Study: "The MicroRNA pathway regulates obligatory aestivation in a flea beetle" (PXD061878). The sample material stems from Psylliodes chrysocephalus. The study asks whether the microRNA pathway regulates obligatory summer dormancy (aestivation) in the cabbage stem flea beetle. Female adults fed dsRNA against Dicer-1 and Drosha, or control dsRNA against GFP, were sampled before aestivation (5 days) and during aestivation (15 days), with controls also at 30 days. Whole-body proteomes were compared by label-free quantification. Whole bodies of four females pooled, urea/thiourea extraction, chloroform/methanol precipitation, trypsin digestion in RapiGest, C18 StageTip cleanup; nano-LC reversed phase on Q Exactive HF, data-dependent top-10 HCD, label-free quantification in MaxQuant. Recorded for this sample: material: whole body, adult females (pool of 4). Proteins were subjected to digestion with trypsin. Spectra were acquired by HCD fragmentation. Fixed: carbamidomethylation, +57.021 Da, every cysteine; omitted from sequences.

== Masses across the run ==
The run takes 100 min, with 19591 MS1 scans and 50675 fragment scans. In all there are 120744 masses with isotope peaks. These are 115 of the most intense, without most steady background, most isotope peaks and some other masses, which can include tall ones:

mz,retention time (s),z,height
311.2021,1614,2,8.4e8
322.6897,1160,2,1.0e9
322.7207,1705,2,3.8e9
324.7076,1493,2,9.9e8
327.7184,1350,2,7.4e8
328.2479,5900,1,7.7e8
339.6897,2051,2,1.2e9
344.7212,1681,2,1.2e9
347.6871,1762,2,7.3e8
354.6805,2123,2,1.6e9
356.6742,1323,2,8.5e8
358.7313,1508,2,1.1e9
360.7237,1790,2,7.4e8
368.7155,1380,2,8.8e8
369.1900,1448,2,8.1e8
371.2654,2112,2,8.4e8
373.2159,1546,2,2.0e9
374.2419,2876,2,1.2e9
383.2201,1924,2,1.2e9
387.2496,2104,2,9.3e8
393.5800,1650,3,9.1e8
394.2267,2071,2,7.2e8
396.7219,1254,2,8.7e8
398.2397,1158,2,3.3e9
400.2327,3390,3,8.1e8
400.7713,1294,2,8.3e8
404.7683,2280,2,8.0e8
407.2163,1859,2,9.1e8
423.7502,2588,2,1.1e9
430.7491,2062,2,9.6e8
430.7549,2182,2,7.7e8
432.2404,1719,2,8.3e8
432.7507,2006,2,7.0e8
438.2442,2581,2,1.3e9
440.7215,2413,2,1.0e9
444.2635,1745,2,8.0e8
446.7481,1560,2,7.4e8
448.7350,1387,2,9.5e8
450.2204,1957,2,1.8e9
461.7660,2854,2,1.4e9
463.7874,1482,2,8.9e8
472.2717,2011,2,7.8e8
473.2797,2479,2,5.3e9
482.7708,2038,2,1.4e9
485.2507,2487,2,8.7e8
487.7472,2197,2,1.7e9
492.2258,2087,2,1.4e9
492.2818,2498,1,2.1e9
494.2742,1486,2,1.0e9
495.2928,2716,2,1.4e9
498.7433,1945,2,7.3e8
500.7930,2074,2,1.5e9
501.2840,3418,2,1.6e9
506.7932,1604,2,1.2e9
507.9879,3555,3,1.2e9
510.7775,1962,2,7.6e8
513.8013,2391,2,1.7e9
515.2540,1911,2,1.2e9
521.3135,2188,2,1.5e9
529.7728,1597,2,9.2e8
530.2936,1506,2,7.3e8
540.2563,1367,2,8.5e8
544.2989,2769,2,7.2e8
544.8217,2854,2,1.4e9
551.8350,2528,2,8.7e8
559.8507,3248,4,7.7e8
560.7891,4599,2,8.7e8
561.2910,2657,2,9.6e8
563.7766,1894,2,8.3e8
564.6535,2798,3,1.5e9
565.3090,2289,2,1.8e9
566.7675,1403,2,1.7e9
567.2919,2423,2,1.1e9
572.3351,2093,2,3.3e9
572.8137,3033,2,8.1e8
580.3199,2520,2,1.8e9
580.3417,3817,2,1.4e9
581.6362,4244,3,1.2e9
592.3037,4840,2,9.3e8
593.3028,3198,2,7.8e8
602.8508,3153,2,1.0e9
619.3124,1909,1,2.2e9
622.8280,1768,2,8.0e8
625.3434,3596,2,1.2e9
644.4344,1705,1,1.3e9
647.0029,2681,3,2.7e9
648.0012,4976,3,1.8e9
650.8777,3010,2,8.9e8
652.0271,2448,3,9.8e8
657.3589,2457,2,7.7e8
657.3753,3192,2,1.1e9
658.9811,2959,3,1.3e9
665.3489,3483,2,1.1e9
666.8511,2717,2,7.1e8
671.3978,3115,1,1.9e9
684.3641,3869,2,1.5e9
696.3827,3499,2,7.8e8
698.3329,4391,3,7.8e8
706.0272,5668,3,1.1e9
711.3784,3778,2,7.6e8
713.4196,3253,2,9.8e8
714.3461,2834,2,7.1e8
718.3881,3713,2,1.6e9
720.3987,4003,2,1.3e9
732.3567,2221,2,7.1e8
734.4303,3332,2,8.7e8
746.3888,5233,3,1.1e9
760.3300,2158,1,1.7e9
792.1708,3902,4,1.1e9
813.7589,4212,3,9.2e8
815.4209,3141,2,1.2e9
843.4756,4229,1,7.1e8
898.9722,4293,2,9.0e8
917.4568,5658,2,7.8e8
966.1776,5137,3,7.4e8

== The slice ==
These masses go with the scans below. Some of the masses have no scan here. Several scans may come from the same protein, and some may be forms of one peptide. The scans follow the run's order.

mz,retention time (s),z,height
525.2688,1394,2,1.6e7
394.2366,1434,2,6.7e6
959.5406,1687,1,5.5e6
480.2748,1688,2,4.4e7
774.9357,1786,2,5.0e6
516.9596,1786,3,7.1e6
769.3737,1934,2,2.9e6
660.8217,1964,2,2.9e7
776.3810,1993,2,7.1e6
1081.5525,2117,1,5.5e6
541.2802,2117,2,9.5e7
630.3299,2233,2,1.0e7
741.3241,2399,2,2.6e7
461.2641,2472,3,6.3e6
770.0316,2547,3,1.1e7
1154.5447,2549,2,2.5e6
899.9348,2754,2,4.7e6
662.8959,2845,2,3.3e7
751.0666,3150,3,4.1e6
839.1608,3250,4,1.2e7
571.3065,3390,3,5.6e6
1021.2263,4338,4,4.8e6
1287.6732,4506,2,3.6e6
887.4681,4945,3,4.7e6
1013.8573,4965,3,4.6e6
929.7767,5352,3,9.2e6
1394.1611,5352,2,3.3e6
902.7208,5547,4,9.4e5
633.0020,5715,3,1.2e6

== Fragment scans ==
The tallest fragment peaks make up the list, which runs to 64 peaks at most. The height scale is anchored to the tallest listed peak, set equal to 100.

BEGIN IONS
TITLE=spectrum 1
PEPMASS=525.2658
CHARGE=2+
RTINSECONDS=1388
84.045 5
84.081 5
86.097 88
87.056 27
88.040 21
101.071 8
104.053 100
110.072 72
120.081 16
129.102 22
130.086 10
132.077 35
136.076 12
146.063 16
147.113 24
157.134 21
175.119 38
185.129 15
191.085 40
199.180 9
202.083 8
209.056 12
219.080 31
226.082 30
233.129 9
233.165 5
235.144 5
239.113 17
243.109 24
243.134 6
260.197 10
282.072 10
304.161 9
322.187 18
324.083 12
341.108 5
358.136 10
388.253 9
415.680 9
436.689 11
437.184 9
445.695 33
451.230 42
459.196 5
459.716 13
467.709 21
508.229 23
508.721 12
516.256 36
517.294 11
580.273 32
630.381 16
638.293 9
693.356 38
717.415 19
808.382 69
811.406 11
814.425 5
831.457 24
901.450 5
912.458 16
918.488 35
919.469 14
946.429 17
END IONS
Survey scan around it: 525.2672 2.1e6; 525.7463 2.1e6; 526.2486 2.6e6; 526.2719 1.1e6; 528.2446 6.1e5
Plausible peptides:
1) MSNSLEQLK, probability 90%
Source protein: Transaldolase (PSYICH_LOCUS2941, A0A9P0CM88)
Fragment annotation:
- 104.053: M immonium
- 86.097: L/I immonium
- 451.230: y8-NH3++
- 191.085: a2
- 516.256: parent-H2O++
- 918.488: y8
- 219.080: b2
- 87.056: N immonium
- 831.457: y7
- 147.113: y1
- 129.102: y1-H2O
- 717.415: y6
- 630.381: y5
- 517.294: y4
- 130.086: y1-NH3
- 260.197: y2
- 388.253: y3
- 101.071: Q immonium
- 84.081: K-NH3 immonium
- 84.045: E-H2O immonium
- 814.425: y7-NH3
Apparently also in the isolation window: NQDLEFER/2 at m/z 525.75, with y1 175.119, b2 243.109, y2 304.161, b3 358.136, y4 580.273, y5 693.356, y6 808.382

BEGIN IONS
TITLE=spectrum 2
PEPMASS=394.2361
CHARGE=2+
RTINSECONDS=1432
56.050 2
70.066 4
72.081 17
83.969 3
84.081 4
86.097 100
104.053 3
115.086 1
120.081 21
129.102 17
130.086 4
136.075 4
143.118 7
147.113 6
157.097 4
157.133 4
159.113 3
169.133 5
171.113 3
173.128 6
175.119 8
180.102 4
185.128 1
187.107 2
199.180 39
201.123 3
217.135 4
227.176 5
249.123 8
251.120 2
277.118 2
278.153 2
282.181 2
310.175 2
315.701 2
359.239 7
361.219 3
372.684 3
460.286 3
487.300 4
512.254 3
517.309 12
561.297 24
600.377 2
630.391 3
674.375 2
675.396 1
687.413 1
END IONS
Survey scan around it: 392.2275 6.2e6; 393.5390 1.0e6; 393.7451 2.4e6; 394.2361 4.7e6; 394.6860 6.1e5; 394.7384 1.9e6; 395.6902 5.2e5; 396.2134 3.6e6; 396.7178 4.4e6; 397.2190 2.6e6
Plausible peptides:
1) LISDAIR, probability 70%
2) LSLDAIR, probability 15%
The evidence is split between these peptides.
Source protein: Large ribosomal subunit protein bL17m (PSYICH_LOCUS12048, A0A9P0D7X8), if the peptide is right
Fragment annotation for the first candidate:
- 86.097: L/I immonium
- 199.180: a2
- 561.297: y5
- 175.119: y1
- 359.239: y3
- 173.128: int IS-CO
- 227.176: b2
- 157.133: int AI-CO
- 201.123: int IS
- 674.375: y6
- 185.128: int AI
Apparently also in the isolation window: GVIGVVSR/2 at m/z 393.75, with b2 157.097, y3 361.219, y4 460.286, y5 517.309, y6 630.391

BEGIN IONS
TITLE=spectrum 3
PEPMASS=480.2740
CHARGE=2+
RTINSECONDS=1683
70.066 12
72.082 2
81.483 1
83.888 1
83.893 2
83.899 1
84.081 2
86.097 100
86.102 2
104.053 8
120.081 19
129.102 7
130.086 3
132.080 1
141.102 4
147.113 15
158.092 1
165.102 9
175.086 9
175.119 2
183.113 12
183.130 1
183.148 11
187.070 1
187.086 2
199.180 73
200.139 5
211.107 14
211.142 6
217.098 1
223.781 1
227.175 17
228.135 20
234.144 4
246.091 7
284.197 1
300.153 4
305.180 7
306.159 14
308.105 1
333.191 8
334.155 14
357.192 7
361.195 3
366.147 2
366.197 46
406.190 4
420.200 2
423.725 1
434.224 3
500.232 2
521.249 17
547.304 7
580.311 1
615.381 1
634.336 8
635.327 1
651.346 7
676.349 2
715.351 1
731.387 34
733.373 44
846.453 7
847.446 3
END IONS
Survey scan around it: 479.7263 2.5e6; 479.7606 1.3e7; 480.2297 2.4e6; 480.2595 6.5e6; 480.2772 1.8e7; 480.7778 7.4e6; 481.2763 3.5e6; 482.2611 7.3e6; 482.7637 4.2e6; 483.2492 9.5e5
Plausible peptides:
1) LLGELEASK, probability 99%
Source protein: Transaldolase (PSYICH_LOCUS2941, A0A9P0CM88)
Fragment annotation:
- 86.097: L/I immonium
- 199.180: a2
- 733.373: y7
- 227.175: b2
- 147.113: y1
- 846.453: y8
- 129.102: y1-H2O
- 305.180: y3
- 547.304: y5
- 234.144: y2
- 300.153: int LGE
- 434.224: y4
- 130.086: y1-NH3
- 676.349: y6
- 84.081: K-NH3 immonium
- 284.197: b3
- 187.070: int GE
Apparently also in the isolation window: LNPLTNMR/2 at m/z 479.76, with y1 175.119, b2 228.135, y2 306.159, y3 420.200, y4 521.249, y5 634.336, y6 731.387

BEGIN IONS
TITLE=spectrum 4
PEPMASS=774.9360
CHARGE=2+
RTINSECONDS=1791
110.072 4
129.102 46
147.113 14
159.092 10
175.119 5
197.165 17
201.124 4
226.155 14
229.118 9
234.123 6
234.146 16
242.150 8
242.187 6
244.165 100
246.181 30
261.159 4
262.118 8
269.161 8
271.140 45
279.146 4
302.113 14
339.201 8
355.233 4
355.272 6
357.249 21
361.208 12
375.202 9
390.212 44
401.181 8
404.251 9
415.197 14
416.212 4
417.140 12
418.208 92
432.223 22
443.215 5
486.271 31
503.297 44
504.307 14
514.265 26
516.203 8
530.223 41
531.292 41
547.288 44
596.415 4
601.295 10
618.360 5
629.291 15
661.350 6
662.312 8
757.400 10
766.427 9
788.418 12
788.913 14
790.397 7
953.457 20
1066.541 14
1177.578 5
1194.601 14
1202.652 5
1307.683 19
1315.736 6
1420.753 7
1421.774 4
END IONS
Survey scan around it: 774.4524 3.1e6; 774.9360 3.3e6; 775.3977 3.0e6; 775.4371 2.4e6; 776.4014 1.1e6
Plausible peptides:
1) KIIQLYEEQGISK, probability 99%
Source protein: Transaldolase (PSYICH_LOCUS2941, A0A9P0CM88)
Fragment annotation:
- 129.102: y1-H2O
- 953.457: y8
- 1307.683: y11
- 234.146: y2
- 1194.601: y10
- 1066.541: y9
- 147.113: y1
- 766.427: parent-NH3++
- 404.251: y4
- 790.397: y7
- 1420.753: y12
- 242.187: b2
- 355.272: b3
- 661.350: y6
- 1315.736: b11
- 1202.652: b10
- 1177.578: y10-NH3
- 596.415: b5

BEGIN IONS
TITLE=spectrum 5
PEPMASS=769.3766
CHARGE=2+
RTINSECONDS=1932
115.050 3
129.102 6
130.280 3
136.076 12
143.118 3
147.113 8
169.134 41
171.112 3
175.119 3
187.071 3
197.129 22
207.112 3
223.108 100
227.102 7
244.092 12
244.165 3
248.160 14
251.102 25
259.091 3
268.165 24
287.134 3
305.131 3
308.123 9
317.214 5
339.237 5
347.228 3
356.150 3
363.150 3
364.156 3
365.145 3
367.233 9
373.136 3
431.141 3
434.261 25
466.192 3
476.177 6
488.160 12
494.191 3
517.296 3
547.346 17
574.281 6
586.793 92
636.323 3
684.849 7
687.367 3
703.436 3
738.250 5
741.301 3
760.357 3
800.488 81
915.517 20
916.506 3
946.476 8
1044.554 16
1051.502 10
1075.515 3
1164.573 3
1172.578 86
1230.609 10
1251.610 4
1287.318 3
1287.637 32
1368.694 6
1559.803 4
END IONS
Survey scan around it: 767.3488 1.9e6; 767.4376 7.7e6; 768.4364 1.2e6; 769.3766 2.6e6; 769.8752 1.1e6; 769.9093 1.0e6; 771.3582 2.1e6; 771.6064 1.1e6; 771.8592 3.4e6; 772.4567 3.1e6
Plausible peptides:
1) SYGGEEDPGVISVTK, probability 99%
Source protein: Transaldolase (PSYICH_LOCUS2941, A0A9P0CM88)
Fragment annotation:
- 223.108: a2
- 800.488: y8
- 1287.637: y13
- 251.102: b2
- 434.261: y4
- 915.517: y9
- 547.346: y5
- 1044.554: y10
- 248.160: y2
- 244.092: int GGE
- 136.076: Y immonium
- 1230.609: y12
- 308.123: b3
- 367.233: int PGVI
- 147.113: y1
- 476.177: b5-H2O
- 129.102: y1-H2O
- 738.250: b7
- 365.145: b4
- 373.136: int GGEE
- 259.091: int EE
- 115.050: int GG
- 187.071: int GE
- 431.141: int GEED
- 703.436: y7
- 466.192: a5
- 347.228: y3
- 494.191: b5
- 760.357: parent-H2O++

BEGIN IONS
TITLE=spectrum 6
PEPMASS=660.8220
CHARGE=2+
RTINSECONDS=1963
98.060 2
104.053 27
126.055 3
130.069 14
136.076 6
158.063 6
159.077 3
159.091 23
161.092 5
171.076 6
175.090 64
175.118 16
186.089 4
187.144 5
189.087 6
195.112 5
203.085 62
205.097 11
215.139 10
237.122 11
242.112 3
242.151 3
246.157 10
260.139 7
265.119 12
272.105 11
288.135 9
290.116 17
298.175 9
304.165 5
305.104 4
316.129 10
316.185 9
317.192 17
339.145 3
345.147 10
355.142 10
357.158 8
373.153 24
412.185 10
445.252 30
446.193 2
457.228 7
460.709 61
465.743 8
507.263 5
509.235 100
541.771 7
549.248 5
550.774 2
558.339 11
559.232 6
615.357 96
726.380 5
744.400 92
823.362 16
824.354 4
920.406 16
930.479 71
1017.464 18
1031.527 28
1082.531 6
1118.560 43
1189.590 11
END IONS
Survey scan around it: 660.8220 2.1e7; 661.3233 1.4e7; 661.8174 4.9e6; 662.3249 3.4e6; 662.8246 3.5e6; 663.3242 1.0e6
Plausible peptides:
1) MASTWEGIQAAR, probability 99%
Source protein: Transaldolase (PSYICH_LOCUS2941, A0A9P0CM88)
Fragment annotation:
- 615.357: y6
- 744.400: y7
- 930.479: y8
- 175.090: a2
- 203.085: b2
- 1118.560: y10
- 445.252: y4
- 1031.527: y9
- 104.053: M immonium
- 373.153: b4-H2O
- 159.091: W immonium
- 290.116: b3
- 317.192: y3
- 175.118: y1
- 272.105: b3-H2O
- 1189.590: y11
- 558.339: y5
- 316.129: int WE
- 246.157: y2
- 288.135: int TW
- 465.743: y8++
- 260.139: int TW-CO
- 457.228: y8-NH3++
- 171.076: int ST-H2O
- 559.232: b5-H2O
- 189.087: int ST
- 161.092: int ST-CO
- 507.263: y9-H2O++
- 159.077: int AS
- 242.151: int IQ
- 550.774: y10-H2O++

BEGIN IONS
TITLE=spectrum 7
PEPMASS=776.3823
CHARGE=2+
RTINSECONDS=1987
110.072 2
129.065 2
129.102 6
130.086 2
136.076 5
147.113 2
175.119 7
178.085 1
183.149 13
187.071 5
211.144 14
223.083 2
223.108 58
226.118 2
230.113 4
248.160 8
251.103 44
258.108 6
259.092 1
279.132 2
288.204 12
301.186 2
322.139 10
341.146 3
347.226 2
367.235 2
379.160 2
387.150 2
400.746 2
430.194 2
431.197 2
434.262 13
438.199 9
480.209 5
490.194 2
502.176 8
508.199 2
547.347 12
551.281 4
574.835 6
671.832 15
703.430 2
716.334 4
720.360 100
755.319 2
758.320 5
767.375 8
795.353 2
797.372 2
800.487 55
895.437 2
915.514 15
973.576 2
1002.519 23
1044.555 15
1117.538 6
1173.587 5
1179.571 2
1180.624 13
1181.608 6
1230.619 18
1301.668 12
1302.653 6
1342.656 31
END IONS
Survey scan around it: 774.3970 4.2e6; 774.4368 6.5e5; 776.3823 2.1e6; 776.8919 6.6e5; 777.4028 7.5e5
Plausible peptides: no confident match

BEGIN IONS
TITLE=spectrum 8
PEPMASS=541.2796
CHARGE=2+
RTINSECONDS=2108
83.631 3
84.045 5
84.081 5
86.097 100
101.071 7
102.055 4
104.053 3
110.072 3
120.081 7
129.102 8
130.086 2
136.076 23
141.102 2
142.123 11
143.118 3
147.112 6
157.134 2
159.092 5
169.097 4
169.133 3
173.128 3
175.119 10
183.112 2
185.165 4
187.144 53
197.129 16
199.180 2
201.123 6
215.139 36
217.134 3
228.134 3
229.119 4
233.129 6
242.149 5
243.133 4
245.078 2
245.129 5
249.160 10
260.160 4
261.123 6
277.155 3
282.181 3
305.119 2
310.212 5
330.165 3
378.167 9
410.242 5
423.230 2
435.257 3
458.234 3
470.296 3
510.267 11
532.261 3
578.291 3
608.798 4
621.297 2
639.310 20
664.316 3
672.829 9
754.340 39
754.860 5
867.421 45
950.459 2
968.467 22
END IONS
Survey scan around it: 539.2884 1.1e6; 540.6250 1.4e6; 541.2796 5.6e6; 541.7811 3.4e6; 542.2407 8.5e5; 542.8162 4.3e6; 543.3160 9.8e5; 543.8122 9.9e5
Plausible peptides:
1) ITLDESTFR, probability 99%
Source protein: Transaldolase (PSYICH_LOCUS2941, A0A9P0CM88)
Fragment annotation:
- 86.097: L/I immonium
- 187.144: a2
- 867.421: y7
- 754.340: y6
- 215.139: b2
- 968.467: y8
- 639.310: y5
- 197.129: b2-H2O
- 510.267: y4
- 175.119: y1
- 120.081: F immonium
- 201.123: int LD-CO
- 310.212: b3-H2O
- 84.045: E-H2O immonium
- 102.055: E immonium
- 229.119: int LD
- 330.165: int TLD
- 950.459: y8-H2O
- 245.078: int DE
- 423.230: y3
- 621.297: y5-H2O

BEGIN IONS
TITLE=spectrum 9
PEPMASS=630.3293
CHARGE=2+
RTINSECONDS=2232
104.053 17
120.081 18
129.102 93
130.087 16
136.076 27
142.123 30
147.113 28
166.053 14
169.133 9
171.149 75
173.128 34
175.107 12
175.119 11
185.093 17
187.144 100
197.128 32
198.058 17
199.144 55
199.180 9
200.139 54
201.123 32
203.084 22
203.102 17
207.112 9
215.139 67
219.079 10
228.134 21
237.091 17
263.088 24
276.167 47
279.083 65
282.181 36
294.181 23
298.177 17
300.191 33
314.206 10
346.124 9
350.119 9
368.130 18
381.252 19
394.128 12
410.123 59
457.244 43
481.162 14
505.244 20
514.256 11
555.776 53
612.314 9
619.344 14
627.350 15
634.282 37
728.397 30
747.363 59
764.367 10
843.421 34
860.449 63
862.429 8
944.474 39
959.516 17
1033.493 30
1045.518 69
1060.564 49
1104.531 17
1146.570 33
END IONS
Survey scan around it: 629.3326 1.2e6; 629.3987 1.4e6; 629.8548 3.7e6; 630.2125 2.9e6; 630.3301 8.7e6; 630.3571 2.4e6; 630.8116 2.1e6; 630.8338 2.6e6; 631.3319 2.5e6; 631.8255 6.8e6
Plausible peptides:
1) ITTTDTGIYFK, probability 99%
Source protein: Tubulin polymerization-promoting protein homolog (PSYICH_LOCUS12262, A0A9P0D5M3)
Fragment annotation:
- 187.144: a2
- 129.102: y1-H2O
- 1045.518: y9
- 215.139: b2
- 457.244: y3
- 944.474: y8
- 843.421: y7
- 1146.570: y10
- 197.128: b2-H2O
- 728.397: y6
- 147.113: y1
- 136.076: Y immonium
- 294.181: y2
- 120.081: F immonium
- 298.177: b3-H2O
- 130.087: y1-NH3
- 627.350: y5
- 514.256: b5-H2O

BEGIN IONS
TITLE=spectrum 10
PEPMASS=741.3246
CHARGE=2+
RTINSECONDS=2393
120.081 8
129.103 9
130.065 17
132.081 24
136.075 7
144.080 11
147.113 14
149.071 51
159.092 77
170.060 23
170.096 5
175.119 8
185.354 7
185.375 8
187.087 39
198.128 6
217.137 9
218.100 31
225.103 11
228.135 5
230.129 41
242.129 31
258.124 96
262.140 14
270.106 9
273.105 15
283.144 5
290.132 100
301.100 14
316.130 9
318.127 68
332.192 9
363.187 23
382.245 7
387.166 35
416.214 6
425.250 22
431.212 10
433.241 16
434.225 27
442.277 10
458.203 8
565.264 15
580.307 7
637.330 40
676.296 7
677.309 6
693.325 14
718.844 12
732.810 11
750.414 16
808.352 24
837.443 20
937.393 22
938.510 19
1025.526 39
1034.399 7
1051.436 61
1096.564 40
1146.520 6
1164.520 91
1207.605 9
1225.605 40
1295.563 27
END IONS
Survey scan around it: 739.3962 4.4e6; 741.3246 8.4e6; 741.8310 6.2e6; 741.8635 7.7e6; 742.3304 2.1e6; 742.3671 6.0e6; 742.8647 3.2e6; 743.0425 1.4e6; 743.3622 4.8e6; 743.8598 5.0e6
Plausible peptides:
1) WMLNEDQMATDK, probability 99%
Source protein: Transaldolase (PSYICH_LOCUS2941, A0A9P0CM88)
Fragment annotation:
- 290.132: a2
- 1164.520: y10
- 159.092: W immonium
- 318.127: b2
- 1051.436: y9
- 1295.563: y11
- 434.225: y4
- 808.352: y7
- 363.187: y3
- 937.393: y8
- 565.264: y5
- 262.140: y2
- 693.325: y6
- 147.113: y1
- 732.810: parent-NH3++
- 431.212: b3
- 129.103: y1-H2O
- 676.296: y6-NH3
- 416.214: y4-H2O
- 1146.520: y10-H2O
- 228.135: int LN
Apparently also in the isolation window: AWEASTSIGFTNAK/2 at m/z 741.86, with b2 258.124, y3 332.192, b3 387.166, y4 433.241, b4 458.203, y5 580.307, y6 637.330, y7 750.414, y8 837.443, y10 1025.526, y11 1096.564, y12 1225.605

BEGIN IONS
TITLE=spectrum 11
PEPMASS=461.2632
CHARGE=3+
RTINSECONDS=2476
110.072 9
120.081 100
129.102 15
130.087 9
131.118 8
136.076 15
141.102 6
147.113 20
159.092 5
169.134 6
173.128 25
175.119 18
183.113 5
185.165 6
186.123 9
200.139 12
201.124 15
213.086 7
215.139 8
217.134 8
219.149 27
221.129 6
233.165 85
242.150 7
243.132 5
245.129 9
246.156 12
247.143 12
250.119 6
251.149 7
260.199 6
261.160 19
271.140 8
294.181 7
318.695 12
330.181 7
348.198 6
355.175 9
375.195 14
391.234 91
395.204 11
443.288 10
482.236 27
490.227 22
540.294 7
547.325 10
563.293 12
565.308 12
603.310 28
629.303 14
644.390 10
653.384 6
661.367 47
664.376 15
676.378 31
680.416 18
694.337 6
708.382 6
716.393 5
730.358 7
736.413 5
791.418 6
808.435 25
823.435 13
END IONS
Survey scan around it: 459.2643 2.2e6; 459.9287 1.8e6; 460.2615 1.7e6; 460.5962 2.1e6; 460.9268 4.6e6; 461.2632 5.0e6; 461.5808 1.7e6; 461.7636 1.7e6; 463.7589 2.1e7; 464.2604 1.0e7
Plausible peptides:
1) SLLHNVLLDEAR via the M+2 peak, probability 99%
Source protein: Large ribosomal subunit protein bL17m (PSYICH_LOCUS12048, A0A9P0D7X8)
Fragment annotation:
- 603.310: y5
- 173.128: a2
- 490.227: y4
- 175.119: y1
- 664.376: b6
- 201.124: b2
- 375.195: y3
- 246.156: y2
- 565.308: b5
- 110.072: H immonium
- 217.134: b4-H2O++
- 716.393: y6
- 183.113: b2-H2O

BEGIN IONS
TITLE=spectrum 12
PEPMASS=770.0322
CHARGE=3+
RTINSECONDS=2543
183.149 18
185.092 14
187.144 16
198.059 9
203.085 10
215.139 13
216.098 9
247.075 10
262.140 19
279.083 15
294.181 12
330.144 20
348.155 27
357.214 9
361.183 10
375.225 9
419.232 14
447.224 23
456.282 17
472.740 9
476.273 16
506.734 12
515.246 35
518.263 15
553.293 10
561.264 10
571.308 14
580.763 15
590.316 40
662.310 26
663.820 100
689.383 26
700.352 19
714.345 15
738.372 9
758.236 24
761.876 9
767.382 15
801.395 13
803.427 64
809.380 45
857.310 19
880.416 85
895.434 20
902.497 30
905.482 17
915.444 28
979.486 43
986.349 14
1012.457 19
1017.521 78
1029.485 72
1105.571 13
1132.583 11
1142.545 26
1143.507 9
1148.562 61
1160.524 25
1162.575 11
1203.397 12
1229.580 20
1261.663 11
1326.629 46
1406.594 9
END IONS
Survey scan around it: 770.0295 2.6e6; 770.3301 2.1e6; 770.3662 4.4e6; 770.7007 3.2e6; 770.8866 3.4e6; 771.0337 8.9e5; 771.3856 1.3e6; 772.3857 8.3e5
Plausible peptides:
1) KVEVDETNNMMDVNVNTLDK, probability 99%
Source protein: Uncharacterized protein (PSYICH_LOCUS1754, A0A9P0CJC7)
Fragment annotation:
- 1017.521: y9
- 1029.485: b9
- 803.427: y7
- 1148.562: y10
- 590.316: y5
- 515.246: b9++
- 902.497: y8
- 915.444: b8
- 689.383: y6
- 1160.524: b10
- 330.144: int TNN
- 262.140: y2
- 700.352: b6
- 1012.457: b9-NH3
- 456.282: b4
- 476.273: y4
- 580.763: b10++
- 571.308: b5
- 801.395: b7
- 506.734: b9-NH3++
- 247.075: int MD
- 553.293: b5-H2O
- 1143.507: b10-NH3
- 357.214: b3
- 216.098: int TN
- 375.225: y3
- 1406.594: b12
Apparently also in the isolation window: ITPSYVAFTAEGER/2 at m/z 770.89, with b2 215.139, y3 361.183, y5 561.264, y6 662.310, y7 809.380, y8 880.416, y9 979.486, y10 1142.545, y11 1229.580, y12 1326.629

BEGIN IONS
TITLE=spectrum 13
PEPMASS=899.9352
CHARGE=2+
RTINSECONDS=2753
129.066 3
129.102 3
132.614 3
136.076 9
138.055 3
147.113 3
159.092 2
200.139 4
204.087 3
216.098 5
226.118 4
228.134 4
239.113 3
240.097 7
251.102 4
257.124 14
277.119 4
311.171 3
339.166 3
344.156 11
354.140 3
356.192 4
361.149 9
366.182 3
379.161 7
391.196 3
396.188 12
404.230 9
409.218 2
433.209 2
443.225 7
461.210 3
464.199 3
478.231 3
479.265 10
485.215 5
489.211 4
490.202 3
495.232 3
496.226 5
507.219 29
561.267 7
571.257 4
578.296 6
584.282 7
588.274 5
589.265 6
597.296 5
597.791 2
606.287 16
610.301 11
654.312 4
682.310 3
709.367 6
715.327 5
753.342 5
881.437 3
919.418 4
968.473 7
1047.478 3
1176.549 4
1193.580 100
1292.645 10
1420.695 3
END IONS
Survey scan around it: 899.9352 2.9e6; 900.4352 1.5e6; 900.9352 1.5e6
Plausible peptides:
1) YSQQVPQMQVMGFQK, probability 99%
Source protein: Uncharacterized protein (PSYICH_LOCUS1754, A0A9P0CJC7)
Fragment annotation:
- 1193.580: y10
- 507.219: b4
- 606.287: b5
- 257.124: int QQ
- 610.301: y5
- 344.156: int SQQ
- 479.265: y4
- 1292.645: y11
- 136.076: Y immonium
- 361.149: b3-H2O
- 404.230: y3-H2O
- 584.282: int PQMQV
- 379.161: b3
- 443.225: int SQQV
- 968.473: y8
- 578.296: a5
- 709.367: y6
- 589.265: b5-NH3
- 597.296: y10++
- 485.215: int PQMQ
- 216.098: int SQ
- 588.274: b5-H2O
- 715.327: int PQMQVM
- 356.192: int QQV
- 226.118: int PQ
- 1176.549: y10-NH3
- 200.139: int QV-CO
- 228.134: int QV
- 251.102: b2
- 489.211: b4-H2O
- 129.102: y1-H2O
- 147.113: y1
- 464.199: int MGFQ
- 1420.695: y12

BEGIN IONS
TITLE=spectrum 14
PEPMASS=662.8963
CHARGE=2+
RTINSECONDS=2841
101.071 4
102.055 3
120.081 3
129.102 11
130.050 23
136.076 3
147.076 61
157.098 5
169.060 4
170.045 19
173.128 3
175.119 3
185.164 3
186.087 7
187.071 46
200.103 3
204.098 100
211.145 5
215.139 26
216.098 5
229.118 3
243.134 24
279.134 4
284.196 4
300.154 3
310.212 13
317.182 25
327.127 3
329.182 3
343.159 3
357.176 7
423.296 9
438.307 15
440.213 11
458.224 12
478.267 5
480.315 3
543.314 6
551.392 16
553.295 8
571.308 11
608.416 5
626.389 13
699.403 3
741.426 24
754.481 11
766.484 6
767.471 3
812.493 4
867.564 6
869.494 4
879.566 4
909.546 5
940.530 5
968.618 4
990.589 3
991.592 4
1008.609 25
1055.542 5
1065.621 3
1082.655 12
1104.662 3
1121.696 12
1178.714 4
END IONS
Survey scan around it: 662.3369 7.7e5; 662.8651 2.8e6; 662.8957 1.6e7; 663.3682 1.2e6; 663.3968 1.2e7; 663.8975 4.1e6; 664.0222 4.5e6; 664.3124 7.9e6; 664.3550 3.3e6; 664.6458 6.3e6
Plausible peptides:
1) LENTLKPLVIGQ, probability 99%
Source protein: Transaldolase (PSYICH_LOCUS2941, A0A9P0CM88)
Fragment annotation:
- 204.098: y2
- 147.076: y1
- 187.071: y2-NH3
- 215.139: a2
- 1008.609: b9
- 317.182: y3
- 243.134: b2
- 130.050: y1-NH3
- 438.307: int KPLV
- 626.389: y6
- 310.212: int PLV
- 1121.696: b10
- 458.224: b4
- 1082.655: y10
- 571.308: b5
- 754.481: y7
- 440.213: b4-H2O
- 423.296: int PLVI
- 553.295: b5-H2O
- 186.087: y2-H2O
- 357.176: b3
- 543.314: a5
- 867.564: y8
- 909.546: b8
- 211.145: int PL
- 216.098: int NT
- 101.071: Q immonium
- 1178.714: b11
- 968.618: y9
- 102.055: E immonium
- 699.403: b6
- 329.182: a3
- 480.315: int PLVIG
- 1065.621: y10-NH3
- 990.589: b9-H2O
- 300.154: y3-NH3
- 1104.662: b10-NH3

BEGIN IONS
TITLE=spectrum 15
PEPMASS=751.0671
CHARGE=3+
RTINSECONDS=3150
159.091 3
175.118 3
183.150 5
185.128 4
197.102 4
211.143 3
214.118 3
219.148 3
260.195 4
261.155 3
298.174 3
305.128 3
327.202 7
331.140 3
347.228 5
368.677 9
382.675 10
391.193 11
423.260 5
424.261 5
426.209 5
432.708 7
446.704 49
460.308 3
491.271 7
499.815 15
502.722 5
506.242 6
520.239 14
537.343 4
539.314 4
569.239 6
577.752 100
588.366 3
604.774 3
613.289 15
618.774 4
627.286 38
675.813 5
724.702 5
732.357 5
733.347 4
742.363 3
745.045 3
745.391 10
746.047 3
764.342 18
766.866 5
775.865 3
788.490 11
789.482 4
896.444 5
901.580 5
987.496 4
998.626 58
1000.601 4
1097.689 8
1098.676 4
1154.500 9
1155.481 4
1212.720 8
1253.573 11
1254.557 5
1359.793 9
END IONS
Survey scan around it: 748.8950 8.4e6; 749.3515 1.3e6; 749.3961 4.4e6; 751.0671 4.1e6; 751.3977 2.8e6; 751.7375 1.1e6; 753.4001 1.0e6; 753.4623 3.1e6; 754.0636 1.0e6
Plausible peptides:
1) GRPDNSHQFDVPLSLQLSLK, probability 99%
Source protein: C-type lectin domain-containing protein (PSYICH_LOCUS13209, A0A9P0D6T7)
Fragment annotation:
- 577.752: b10++
- 998.626: y9
- 446.704: b8++
- 627.286: b6
- 764.342: b7
- 499.815: y9++
- 520.239: b9++
- 1253.573: b11
- 788.490: y7
- 382.675: b7++
- 745.391: parent-NH3+++
- 1154.500: b10
- 1359.793: y12
- 1212.720: y11
- 1097.689: y10
- 569.239: b10-NH3++
- 183.150: int PL-CO
- 901.580: y8
- 675.813: b12++
- 766.866: b14-H2O++
- 347.228: y3
- 732.357: b13++
- 426.209: b4
- 896.444: b16++
- 987.496: b18-H2O++
- 260.195: y2
- 197.102: b2-NH3
- 618.774: b11-NH3++
- 460.308: y4
- 775.865: b14++
- 211.143: int PL
- 588.366: y5
- 298.174: int PLS

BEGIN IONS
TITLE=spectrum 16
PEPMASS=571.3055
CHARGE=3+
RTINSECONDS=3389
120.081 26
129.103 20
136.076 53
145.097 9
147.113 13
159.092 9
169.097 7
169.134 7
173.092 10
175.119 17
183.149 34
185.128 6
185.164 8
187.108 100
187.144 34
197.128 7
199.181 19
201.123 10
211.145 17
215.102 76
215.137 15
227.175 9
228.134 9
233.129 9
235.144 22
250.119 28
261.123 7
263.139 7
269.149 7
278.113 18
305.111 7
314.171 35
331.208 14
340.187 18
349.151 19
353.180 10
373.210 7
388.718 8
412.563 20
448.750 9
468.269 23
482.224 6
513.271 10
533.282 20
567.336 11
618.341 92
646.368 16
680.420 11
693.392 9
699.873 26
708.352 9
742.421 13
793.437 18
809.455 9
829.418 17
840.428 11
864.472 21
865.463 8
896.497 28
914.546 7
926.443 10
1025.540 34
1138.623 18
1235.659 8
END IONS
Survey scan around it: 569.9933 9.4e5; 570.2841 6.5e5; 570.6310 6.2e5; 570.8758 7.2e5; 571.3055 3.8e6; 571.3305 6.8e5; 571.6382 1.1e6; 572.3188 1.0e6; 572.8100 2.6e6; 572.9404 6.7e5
Plausible peptides:
1) DVVYPLESELVHGVR, probability 99%
Source protein: Uncharacterized protein (PSYICH_LOCUS1754, A0A9P0CJC7)
Fragment annotation:
- 187.108: a2
- 618.341: y11++
- 215.102: b2
- 136.076: Y immonium
- 314.171: b3
- 183.149: int PL-CO
- 1025.540: y9
- 896.497: y8
- 699.873: y12++
- 468.269: y4
- 235.144: int VY-CO
- 340.187: int PLE
- 1138.623: y10
- 211.145: int PL
- 175.119: y1
- 331.208: y3
- 567.336: y5
- 680.420: y6
- 513.271: y9++
- 809.455: y7
- 448.750: y8++
- 233.129: int YP-CO
- 263.139: int VY
- 261.123: int YP

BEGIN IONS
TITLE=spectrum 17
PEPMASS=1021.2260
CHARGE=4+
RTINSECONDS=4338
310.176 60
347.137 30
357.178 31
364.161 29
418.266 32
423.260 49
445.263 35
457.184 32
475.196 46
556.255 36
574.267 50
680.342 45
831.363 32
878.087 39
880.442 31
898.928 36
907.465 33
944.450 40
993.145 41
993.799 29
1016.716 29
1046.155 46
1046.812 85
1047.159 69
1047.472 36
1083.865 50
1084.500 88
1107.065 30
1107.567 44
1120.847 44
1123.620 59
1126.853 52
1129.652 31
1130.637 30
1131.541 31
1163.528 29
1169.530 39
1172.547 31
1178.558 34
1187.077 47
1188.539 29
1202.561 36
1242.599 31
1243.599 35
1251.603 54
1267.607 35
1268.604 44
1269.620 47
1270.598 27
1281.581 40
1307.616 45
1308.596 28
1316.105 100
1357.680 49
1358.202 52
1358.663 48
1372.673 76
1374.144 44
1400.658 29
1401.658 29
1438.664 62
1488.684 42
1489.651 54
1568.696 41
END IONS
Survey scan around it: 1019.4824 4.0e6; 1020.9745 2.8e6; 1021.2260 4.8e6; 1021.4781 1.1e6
Plausible peptides: no peptide assigned

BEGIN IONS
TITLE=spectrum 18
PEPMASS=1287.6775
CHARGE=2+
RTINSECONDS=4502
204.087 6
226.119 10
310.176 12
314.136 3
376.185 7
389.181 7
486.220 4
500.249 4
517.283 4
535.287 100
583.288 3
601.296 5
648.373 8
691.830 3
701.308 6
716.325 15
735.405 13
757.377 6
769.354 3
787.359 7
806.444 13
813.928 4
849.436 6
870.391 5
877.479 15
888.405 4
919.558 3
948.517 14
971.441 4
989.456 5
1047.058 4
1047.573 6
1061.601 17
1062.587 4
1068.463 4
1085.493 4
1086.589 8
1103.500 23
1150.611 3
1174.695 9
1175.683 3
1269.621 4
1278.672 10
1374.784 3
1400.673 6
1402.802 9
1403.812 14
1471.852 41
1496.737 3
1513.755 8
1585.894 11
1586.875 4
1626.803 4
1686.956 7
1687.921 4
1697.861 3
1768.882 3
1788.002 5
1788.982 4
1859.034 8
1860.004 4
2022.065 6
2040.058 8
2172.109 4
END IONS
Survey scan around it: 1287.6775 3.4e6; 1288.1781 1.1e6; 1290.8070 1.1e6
Plausible peptides:
1) [-17.0265]-QYKPTDATTNPSLILAAASLPQYK, probability 99%
Source protein: Transaldolase (PSYICH_LOCUS2941, A0A9P0CM88)
Fragment annotation:
- 535.287: y4
- 1471.852: y14
- 1103.500: b10
- 1061.601: y10
- 877.479: y8
- 716.325: b6
- 948.517: y9
- 806.444: y7
- 735.405: y6
- 310.176: y2
- 1585.894: y15
- 226.119: int PQ
- 1278.672: parent-H2O++
- 1174.695: y11
- 1086.589: y21++
- 2040.058: b20
- 1513.755: b14
- 648.373: y5
- 1859.034: y18
- 389.181: int PQY
- 787.359: b7
- 1686.956: y16
- 757.377: b14++
- 849.436: b16++
- 1400.673: b13
- 2022.065: b20-H2O
- 989.456: b9
- 1788.002: y17
- 870.391: b8-H2O
- 601.296: b5
- 1085.493: b10-H2O
- 971.441: b9-H2O
- 813.928: b15++
- 486.220: int PTDAT
- 888.405: b8
- 500.249: b4
- 1150.611: y22++
- 1374.784: y13
- 691.830: b13-H2O++
- 1697.861: b16
- 314.136: int PTD
- 1496.737: b14-NH3
- 769.354: b7-H2O
- 1768.882: b17
- 583.288: b5-H2O

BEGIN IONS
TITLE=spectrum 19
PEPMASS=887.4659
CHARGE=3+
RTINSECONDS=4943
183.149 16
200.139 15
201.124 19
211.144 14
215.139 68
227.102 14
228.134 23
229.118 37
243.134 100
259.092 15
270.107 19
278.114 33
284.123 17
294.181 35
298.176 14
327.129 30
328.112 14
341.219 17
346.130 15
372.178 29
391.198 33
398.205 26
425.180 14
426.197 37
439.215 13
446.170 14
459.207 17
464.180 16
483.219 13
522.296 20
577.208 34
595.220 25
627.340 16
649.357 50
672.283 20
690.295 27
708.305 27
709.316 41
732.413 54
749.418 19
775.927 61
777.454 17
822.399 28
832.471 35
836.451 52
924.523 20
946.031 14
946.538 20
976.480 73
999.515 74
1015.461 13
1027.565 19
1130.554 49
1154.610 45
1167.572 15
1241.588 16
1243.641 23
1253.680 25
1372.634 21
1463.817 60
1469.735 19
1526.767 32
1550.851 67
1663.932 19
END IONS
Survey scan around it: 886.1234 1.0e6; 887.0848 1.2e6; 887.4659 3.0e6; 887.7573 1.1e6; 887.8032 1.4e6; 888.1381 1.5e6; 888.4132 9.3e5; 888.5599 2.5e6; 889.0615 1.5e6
Plausible peptides:
1) IEESFYNLISPIVTEFKPIYEK via the M+1 peak, probability 85%
Source protein: CHK kinase-like domain-containing protein (PSYICH_LOCUS10949, A0A9P0CXL7)
Fragment annotation:
- 243.134: b2
- 215.139: a2
- 1550.851: y13
- 775.927: y13++
- 1463.817: y12
- 732.413: y12++
- 649.357: y5
- 1154.610: y9
- 832.471: y14++
- 391.198: int YNL
- 372.178: b3
- 1253.680: y10
- 924.523: y7
- 946.538: y16++ isotope
- 1663.932: y14
- 1027.565: y17++
- 459.207: b4
- 777.454: y6
- 341.219: int NLI
- 627.340: y10++
- 298.176: int ISP
- 946.031: y16++
- 425.180: int FYN
- 439.215: y3

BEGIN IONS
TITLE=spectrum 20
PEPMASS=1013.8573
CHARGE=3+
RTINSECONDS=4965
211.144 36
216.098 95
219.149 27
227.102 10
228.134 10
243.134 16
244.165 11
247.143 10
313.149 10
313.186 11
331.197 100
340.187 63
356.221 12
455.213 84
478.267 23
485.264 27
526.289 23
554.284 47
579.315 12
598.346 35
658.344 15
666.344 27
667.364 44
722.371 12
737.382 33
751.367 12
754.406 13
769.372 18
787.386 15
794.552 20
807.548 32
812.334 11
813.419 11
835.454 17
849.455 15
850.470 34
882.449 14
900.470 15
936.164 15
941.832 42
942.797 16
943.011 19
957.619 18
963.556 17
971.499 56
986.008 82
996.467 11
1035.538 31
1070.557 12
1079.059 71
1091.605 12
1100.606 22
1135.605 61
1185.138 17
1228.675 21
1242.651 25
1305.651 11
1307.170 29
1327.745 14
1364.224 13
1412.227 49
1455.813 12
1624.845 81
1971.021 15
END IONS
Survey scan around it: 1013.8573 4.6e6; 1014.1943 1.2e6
Plausible peptides:
1) SQPLEDVLSVSWNQQVQHILASTFPSK via the M+1 peak, probability 99%
Source protein: Sec16 Sec23-binding domain-containing protein (PSYICH_LOCUS2133, A0A9P0CHI1)
Fragment annotation:
- 331.197: y3
- 216.098: b2
- 455.213: int PLED
- 986.008: y17++
- 1079.059: y19++
- 340.187: int PLE
- 1135.605: y20++
- 1412.227: y25++
- 554.284: int PLEDV
- 667.364: int PLEDVL
- 941.832: y25+++
- 211.144: int PL
- 850.470: y8
- 737.382: y7
- 1035.538: y18++
- 1307.170: y23++
- 666.344: y6
- 1242.651: y22++
- 478.267: y4
- 1100.606: y10
- 1228.675: y11
- 769.372: b7
- 1185.138: y21++
- 963.556: y9
- 243.134: int LE
- 849.455: y15++
- 1971.021: y17
- 882.449: b8
- 1327.745: y12
- 579.315: y5
- 1070.557: y19-NH3++
- 1455.813: y13
- 751.367: b7-H2O
- 313.186: y3-H2O
- 313.149: b3
- 228.134: int QV

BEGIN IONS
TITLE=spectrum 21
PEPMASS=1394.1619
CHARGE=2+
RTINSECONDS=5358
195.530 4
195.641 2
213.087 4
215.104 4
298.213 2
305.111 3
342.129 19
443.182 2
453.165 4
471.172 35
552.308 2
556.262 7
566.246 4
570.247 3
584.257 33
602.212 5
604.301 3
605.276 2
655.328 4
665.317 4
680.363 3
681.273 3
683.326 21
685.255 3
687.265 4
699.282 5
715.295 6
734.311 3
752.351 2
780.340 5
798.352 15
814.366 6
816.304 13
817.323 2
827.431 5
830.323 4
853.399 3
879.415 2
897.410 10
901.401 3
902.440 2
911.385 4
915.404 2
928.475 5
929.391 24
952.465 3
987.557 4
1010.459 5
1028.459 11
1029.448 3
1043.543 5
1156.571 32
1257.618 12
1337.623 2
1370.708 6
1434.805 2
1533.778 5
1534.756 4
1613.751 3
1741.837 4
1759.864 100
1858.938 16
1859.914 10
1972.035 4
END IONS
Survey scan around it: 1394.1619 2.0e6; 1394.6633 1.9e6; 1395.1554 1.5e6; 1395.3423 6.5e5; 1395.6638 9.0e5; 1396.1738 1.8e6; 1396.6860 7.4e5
Plausible peptides:
1) DVMPDEEIVPEYLTPMTFQEYLK, probability 99%
Source protein: Uncharacterized protein (PSYICH_LOCUS1754, A0A9P0CJC7)
Fragment annotation:
- 1759.864: y14
- 471.172: int PDEE
- 584.257: int PDEEI
- 1156.571: y9
- 929.391: b8
- 683.326: int PDEEIV
- 342.129: int PDE
- 1858.938: y15
- 816.304: b7
- 1257.618: y10
- 1028.459: b9
- 1370.708: y11
- 1533.778: y12
- 928.475: y7
- 827.431: y6
- 1010.459: b9-H2O
- 1741.837: y14-H2O
- 213.087: int PD
- 687.265: b6
- 911.385: b8-H2O
- 215.104: b2
- 1972.035: y16
- 680.363: y5
- 604.301: int PEYLT
- 1613.751: b14-H2O
- 901.401: a8
- 605.276: int PMTFQ
- 552.308: y4

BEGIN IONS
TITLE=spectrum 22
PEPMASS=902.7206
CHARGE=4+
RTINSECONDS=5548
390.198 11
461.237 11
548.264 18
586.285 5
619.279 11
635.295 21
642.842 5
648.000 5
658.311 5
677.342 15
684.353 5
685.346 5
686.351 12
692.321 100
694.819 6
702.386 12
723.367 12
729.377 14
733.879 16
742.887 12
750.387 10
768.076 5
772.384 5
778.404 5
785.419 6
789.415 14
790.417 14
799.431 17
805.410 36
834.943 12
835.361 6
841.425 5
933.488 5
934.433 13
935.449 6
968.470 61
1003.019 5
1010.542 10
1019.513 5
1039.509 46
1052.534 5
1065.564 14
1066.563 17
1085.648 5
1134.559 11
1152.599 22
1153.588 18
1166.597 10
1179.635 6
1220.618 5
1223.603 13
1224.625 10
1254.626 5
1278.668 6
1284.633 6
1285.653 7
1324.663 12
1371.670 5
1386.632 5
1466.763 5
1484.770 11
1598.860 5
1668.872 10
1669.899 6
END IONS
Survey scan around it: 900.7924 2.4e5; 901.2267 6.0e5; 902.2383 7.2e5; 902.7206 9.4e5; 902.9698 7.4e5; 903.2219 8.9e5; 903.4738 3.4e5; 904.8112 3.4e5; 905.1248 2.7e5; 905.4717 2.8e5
Plausible peptides:
1) VSGGLADLLSHYASLLASQGELTTAIAYLGSSANEK, probability 90%
Source protein: Sec16 Sec23-binding domain-containing protein (PSYICH_LOCUS2133, A0A9P0CHI1)
Fragment annotation:
- 692.321: y7
- 968.470: y9
- 1039.509: y10
- 805.410: y8
- 1152.599: y11
- 635.295: y6
- 1153.588: y23-H2O++
- 548.264: y5
- 799.431: b16++
- 733.879: b15-H2O++
- 677.342: b14-H2O++
- 790.417: b16-H2O++
- 1065.564: y31+++
- 1223.603: y12
- 742.887: b15++
- 1324.663: y13
- 834.943: b17++
- 686.351: b14++
- 390.198: y3
- 461.237: y4
- 1484.770: b15
- 1134.559: y11-H2O
- 1668.872: b17
- 1284.633: b13
- 1371.670: b14
- 1466.763: b15-H2O
- 642.842: b13++
- 933.488: b19-H2O++

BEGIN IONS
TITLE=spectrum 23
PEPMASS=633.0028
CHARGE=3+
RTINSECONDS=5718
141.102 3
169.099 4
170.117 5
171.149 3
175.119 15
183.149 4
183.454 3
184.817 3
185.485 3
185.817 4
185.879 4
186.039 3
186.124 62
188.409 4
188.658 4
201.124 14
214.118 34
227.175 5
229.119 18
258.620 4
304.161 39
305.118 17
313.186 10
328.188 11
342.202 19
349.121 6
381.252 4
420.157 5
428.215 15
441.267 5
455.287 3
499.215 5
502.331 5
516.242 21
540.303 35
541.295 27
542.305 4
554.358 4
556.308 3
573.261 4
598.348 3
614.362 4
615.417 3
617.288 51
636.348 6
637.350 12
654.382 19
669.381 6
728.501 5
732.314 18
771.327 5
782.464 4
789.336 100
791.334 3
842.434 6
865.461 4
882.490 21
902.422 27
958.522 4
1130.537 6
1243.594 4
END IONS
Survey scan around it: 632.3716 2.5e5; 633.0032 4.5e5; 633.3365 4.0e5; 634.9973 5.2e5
Plausible peptides:
1) NVVDILLDLLGDTPDER, probability 99%
Source protein: CHK kinase-like domain-containing protein (PSYICH_LOCUS10949, A0A9P0CXL7)
Fragment annotation:
- 789.336: y7
- 186.124: a2
- 617.288: y5
- 304.161: y2
- 214.118: b2
- 541.295: b5
- 902.422: y8
- 516.242: y4
- 882.490: b8
- 342.202: int DIL
- 654.382: b6
- 229.119: int DI
- 732.314: y6
- 175.119: y1
- 428.215: b4
- 201.124: int DI-CO
- 637.350: b6-NH3
- 328.188: int VDI
- 313.186: b3
- 1130.537: y10
- 842.434: y15++
- 771.327: y7-H2O
- 499.215: y4-NH3
- 227.175: int IL
- 441.267: int VDIL
- 865.461: b8-NH3
- 258.620: y4++
- 455.287: int DILL

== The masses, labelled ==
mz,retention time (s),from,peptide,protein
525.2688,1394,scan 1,MSNSLEQLK,Transaldolase (A0A9P0CM88)
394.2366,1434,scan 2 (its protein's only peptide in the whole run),LISDAIR (uncertain),"Large ribosomal subunit protein bL17m (A0A9P0D7X8), if the peptide is right (rests on one peptide)"
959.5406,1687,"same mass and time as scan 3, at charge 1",LLGELEASK,Transaldolase (A0A9P0CM88)
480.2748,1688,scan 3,LLGELEASK,Transaldolase (A0A9P0CM88)
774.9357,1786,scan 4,KIIQLYEEQGISK,Transaldolase (A0A9P0CM88)
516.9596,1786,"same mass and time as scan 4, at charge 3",KIIQLYEEQGISK,Transaldolase (A0A9P0CM88)
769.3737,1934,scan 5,SYGGEEDPGVISVTK,Transaldolase (A0A9P0CM88)
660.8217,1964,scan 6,MASTWEGIQAAR,Transaldolase (A0A9P0CM88)
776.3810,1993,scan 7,unknown,-
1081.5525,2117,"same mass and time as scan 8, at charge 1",ITLDESTFR,Transaldolase (A0A9P0CM88)
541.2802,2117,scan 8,ITLDESTFR,Transaldolase (A0A9P0CM88)
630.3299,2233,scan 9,ITTTDTGIYFK,Tubulin polymerization-promoting protein homolog (A0A9P0D5M3)
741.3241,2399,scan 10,WMLNEDQMATDK,Transaldolase (A0A9P0CM88)
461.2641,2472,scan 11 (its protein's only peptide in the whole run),SLLHNVLLDEAR via the M+2 peak,Large ribosomal subunit protein bL17m (A0A9P0D7X8) (rests on one peptide)
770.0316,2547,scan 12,KVEVDETNNMMDVNVNTLDK,Uncharacterized protein (A0A9P0CJC7)
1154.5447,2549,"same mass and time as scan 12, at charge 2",KVEVDETNNMMDVNVNTLDK,Uncharacterized protein (A0A9P0CJC7)
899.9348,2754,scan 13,YSQQVPQMQVMGFQK,Uncharacterized protein (A0A9P0CJC7)
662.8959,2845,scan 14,LENTLKPLVIGQ,Transaldolase (A0A9P0CM88)
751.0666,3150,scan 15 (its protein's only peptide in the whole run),GRPDNSHQFDVPLSLQLSLK,C-type lectin domain-containing protein (A0A9P0D6T7) (rests on one peptide)
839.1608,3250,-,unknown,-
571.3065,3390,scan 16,DVVYPLESELVHGVR,Uncharacterized protein (A0A9P0CJC7)
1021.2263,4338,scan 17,unknown,-
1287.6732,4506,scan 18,[-17.0265]-QYKPTDATTNPSLILAAASLPQYK,Transaldolase (A0A9P0CM88)
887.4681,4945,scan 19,IEESFYNLISPIVTEFKPIYEK via the M+1 peak,CHK kinase-like domain-containing protein (A0A9P0CXL7)
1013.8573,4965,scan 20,SQPLEDVLSVSWNQQVQHILASTFPSK via the M+1 peak,Sec16 Sec23-binding domain-containing protein (A0A9P0CHI1)
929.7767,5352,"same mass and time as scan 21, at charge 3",DVMPDEEIVPEYLTPMTFQEYLK,Uncharacterized protein (A0A9P0CJC7)
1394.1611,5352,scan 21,DVMPDEEIVPEYLTPMTFQEYLK,Uncharacterized protein (A0A9P0CJC7)
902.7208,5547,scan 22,VSGGLADLLSHYASLLASQGELTTAIAYLGSSANEK,Sec16 Sec23-binding domain-containing protein (A0A9P0CHI1)
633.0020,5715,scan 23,NVVDILLDLLGDTPDER,CHK kinase-like domain-containing protein (A0A9P0CXL7)

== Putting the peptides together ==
- Scans 1, 3, 4, 5, 6, 8, 10, 14 and 18: 9 peptides of Transaldolase (PSYICH_LOCUS2941, A0A9P0CM88). These scans cover residues 11-19, 36-59, 124-136, 143-154, 205-219, 259-267, 287-307 and 322-333 of its 333 residues.
- Scans 12, 13, 16 and 21: 4 peptides of Uncharacterized protein (PSYICH_LOCUS1754, A0A9P0CJC7). These scans cover residues 67-86, 185-222 and 279-293 of its 466 residues.
- Scans 19 and 23: 2 peptides of CHK kinase-like domain-containing protein (PSYICH_LOCUS10949, A0A9P0CXL7). These scans cover residues 175-196 and 224-240 of its 402 residues.
- Scans 20 and 22: 2 peptides of Sec16 Sec23-binding domain-containing protein (PSYICH_LOCUS2133, A0A9P0CHI1). These scans cover residues 160-186 and 729-764 of its 1172 residues.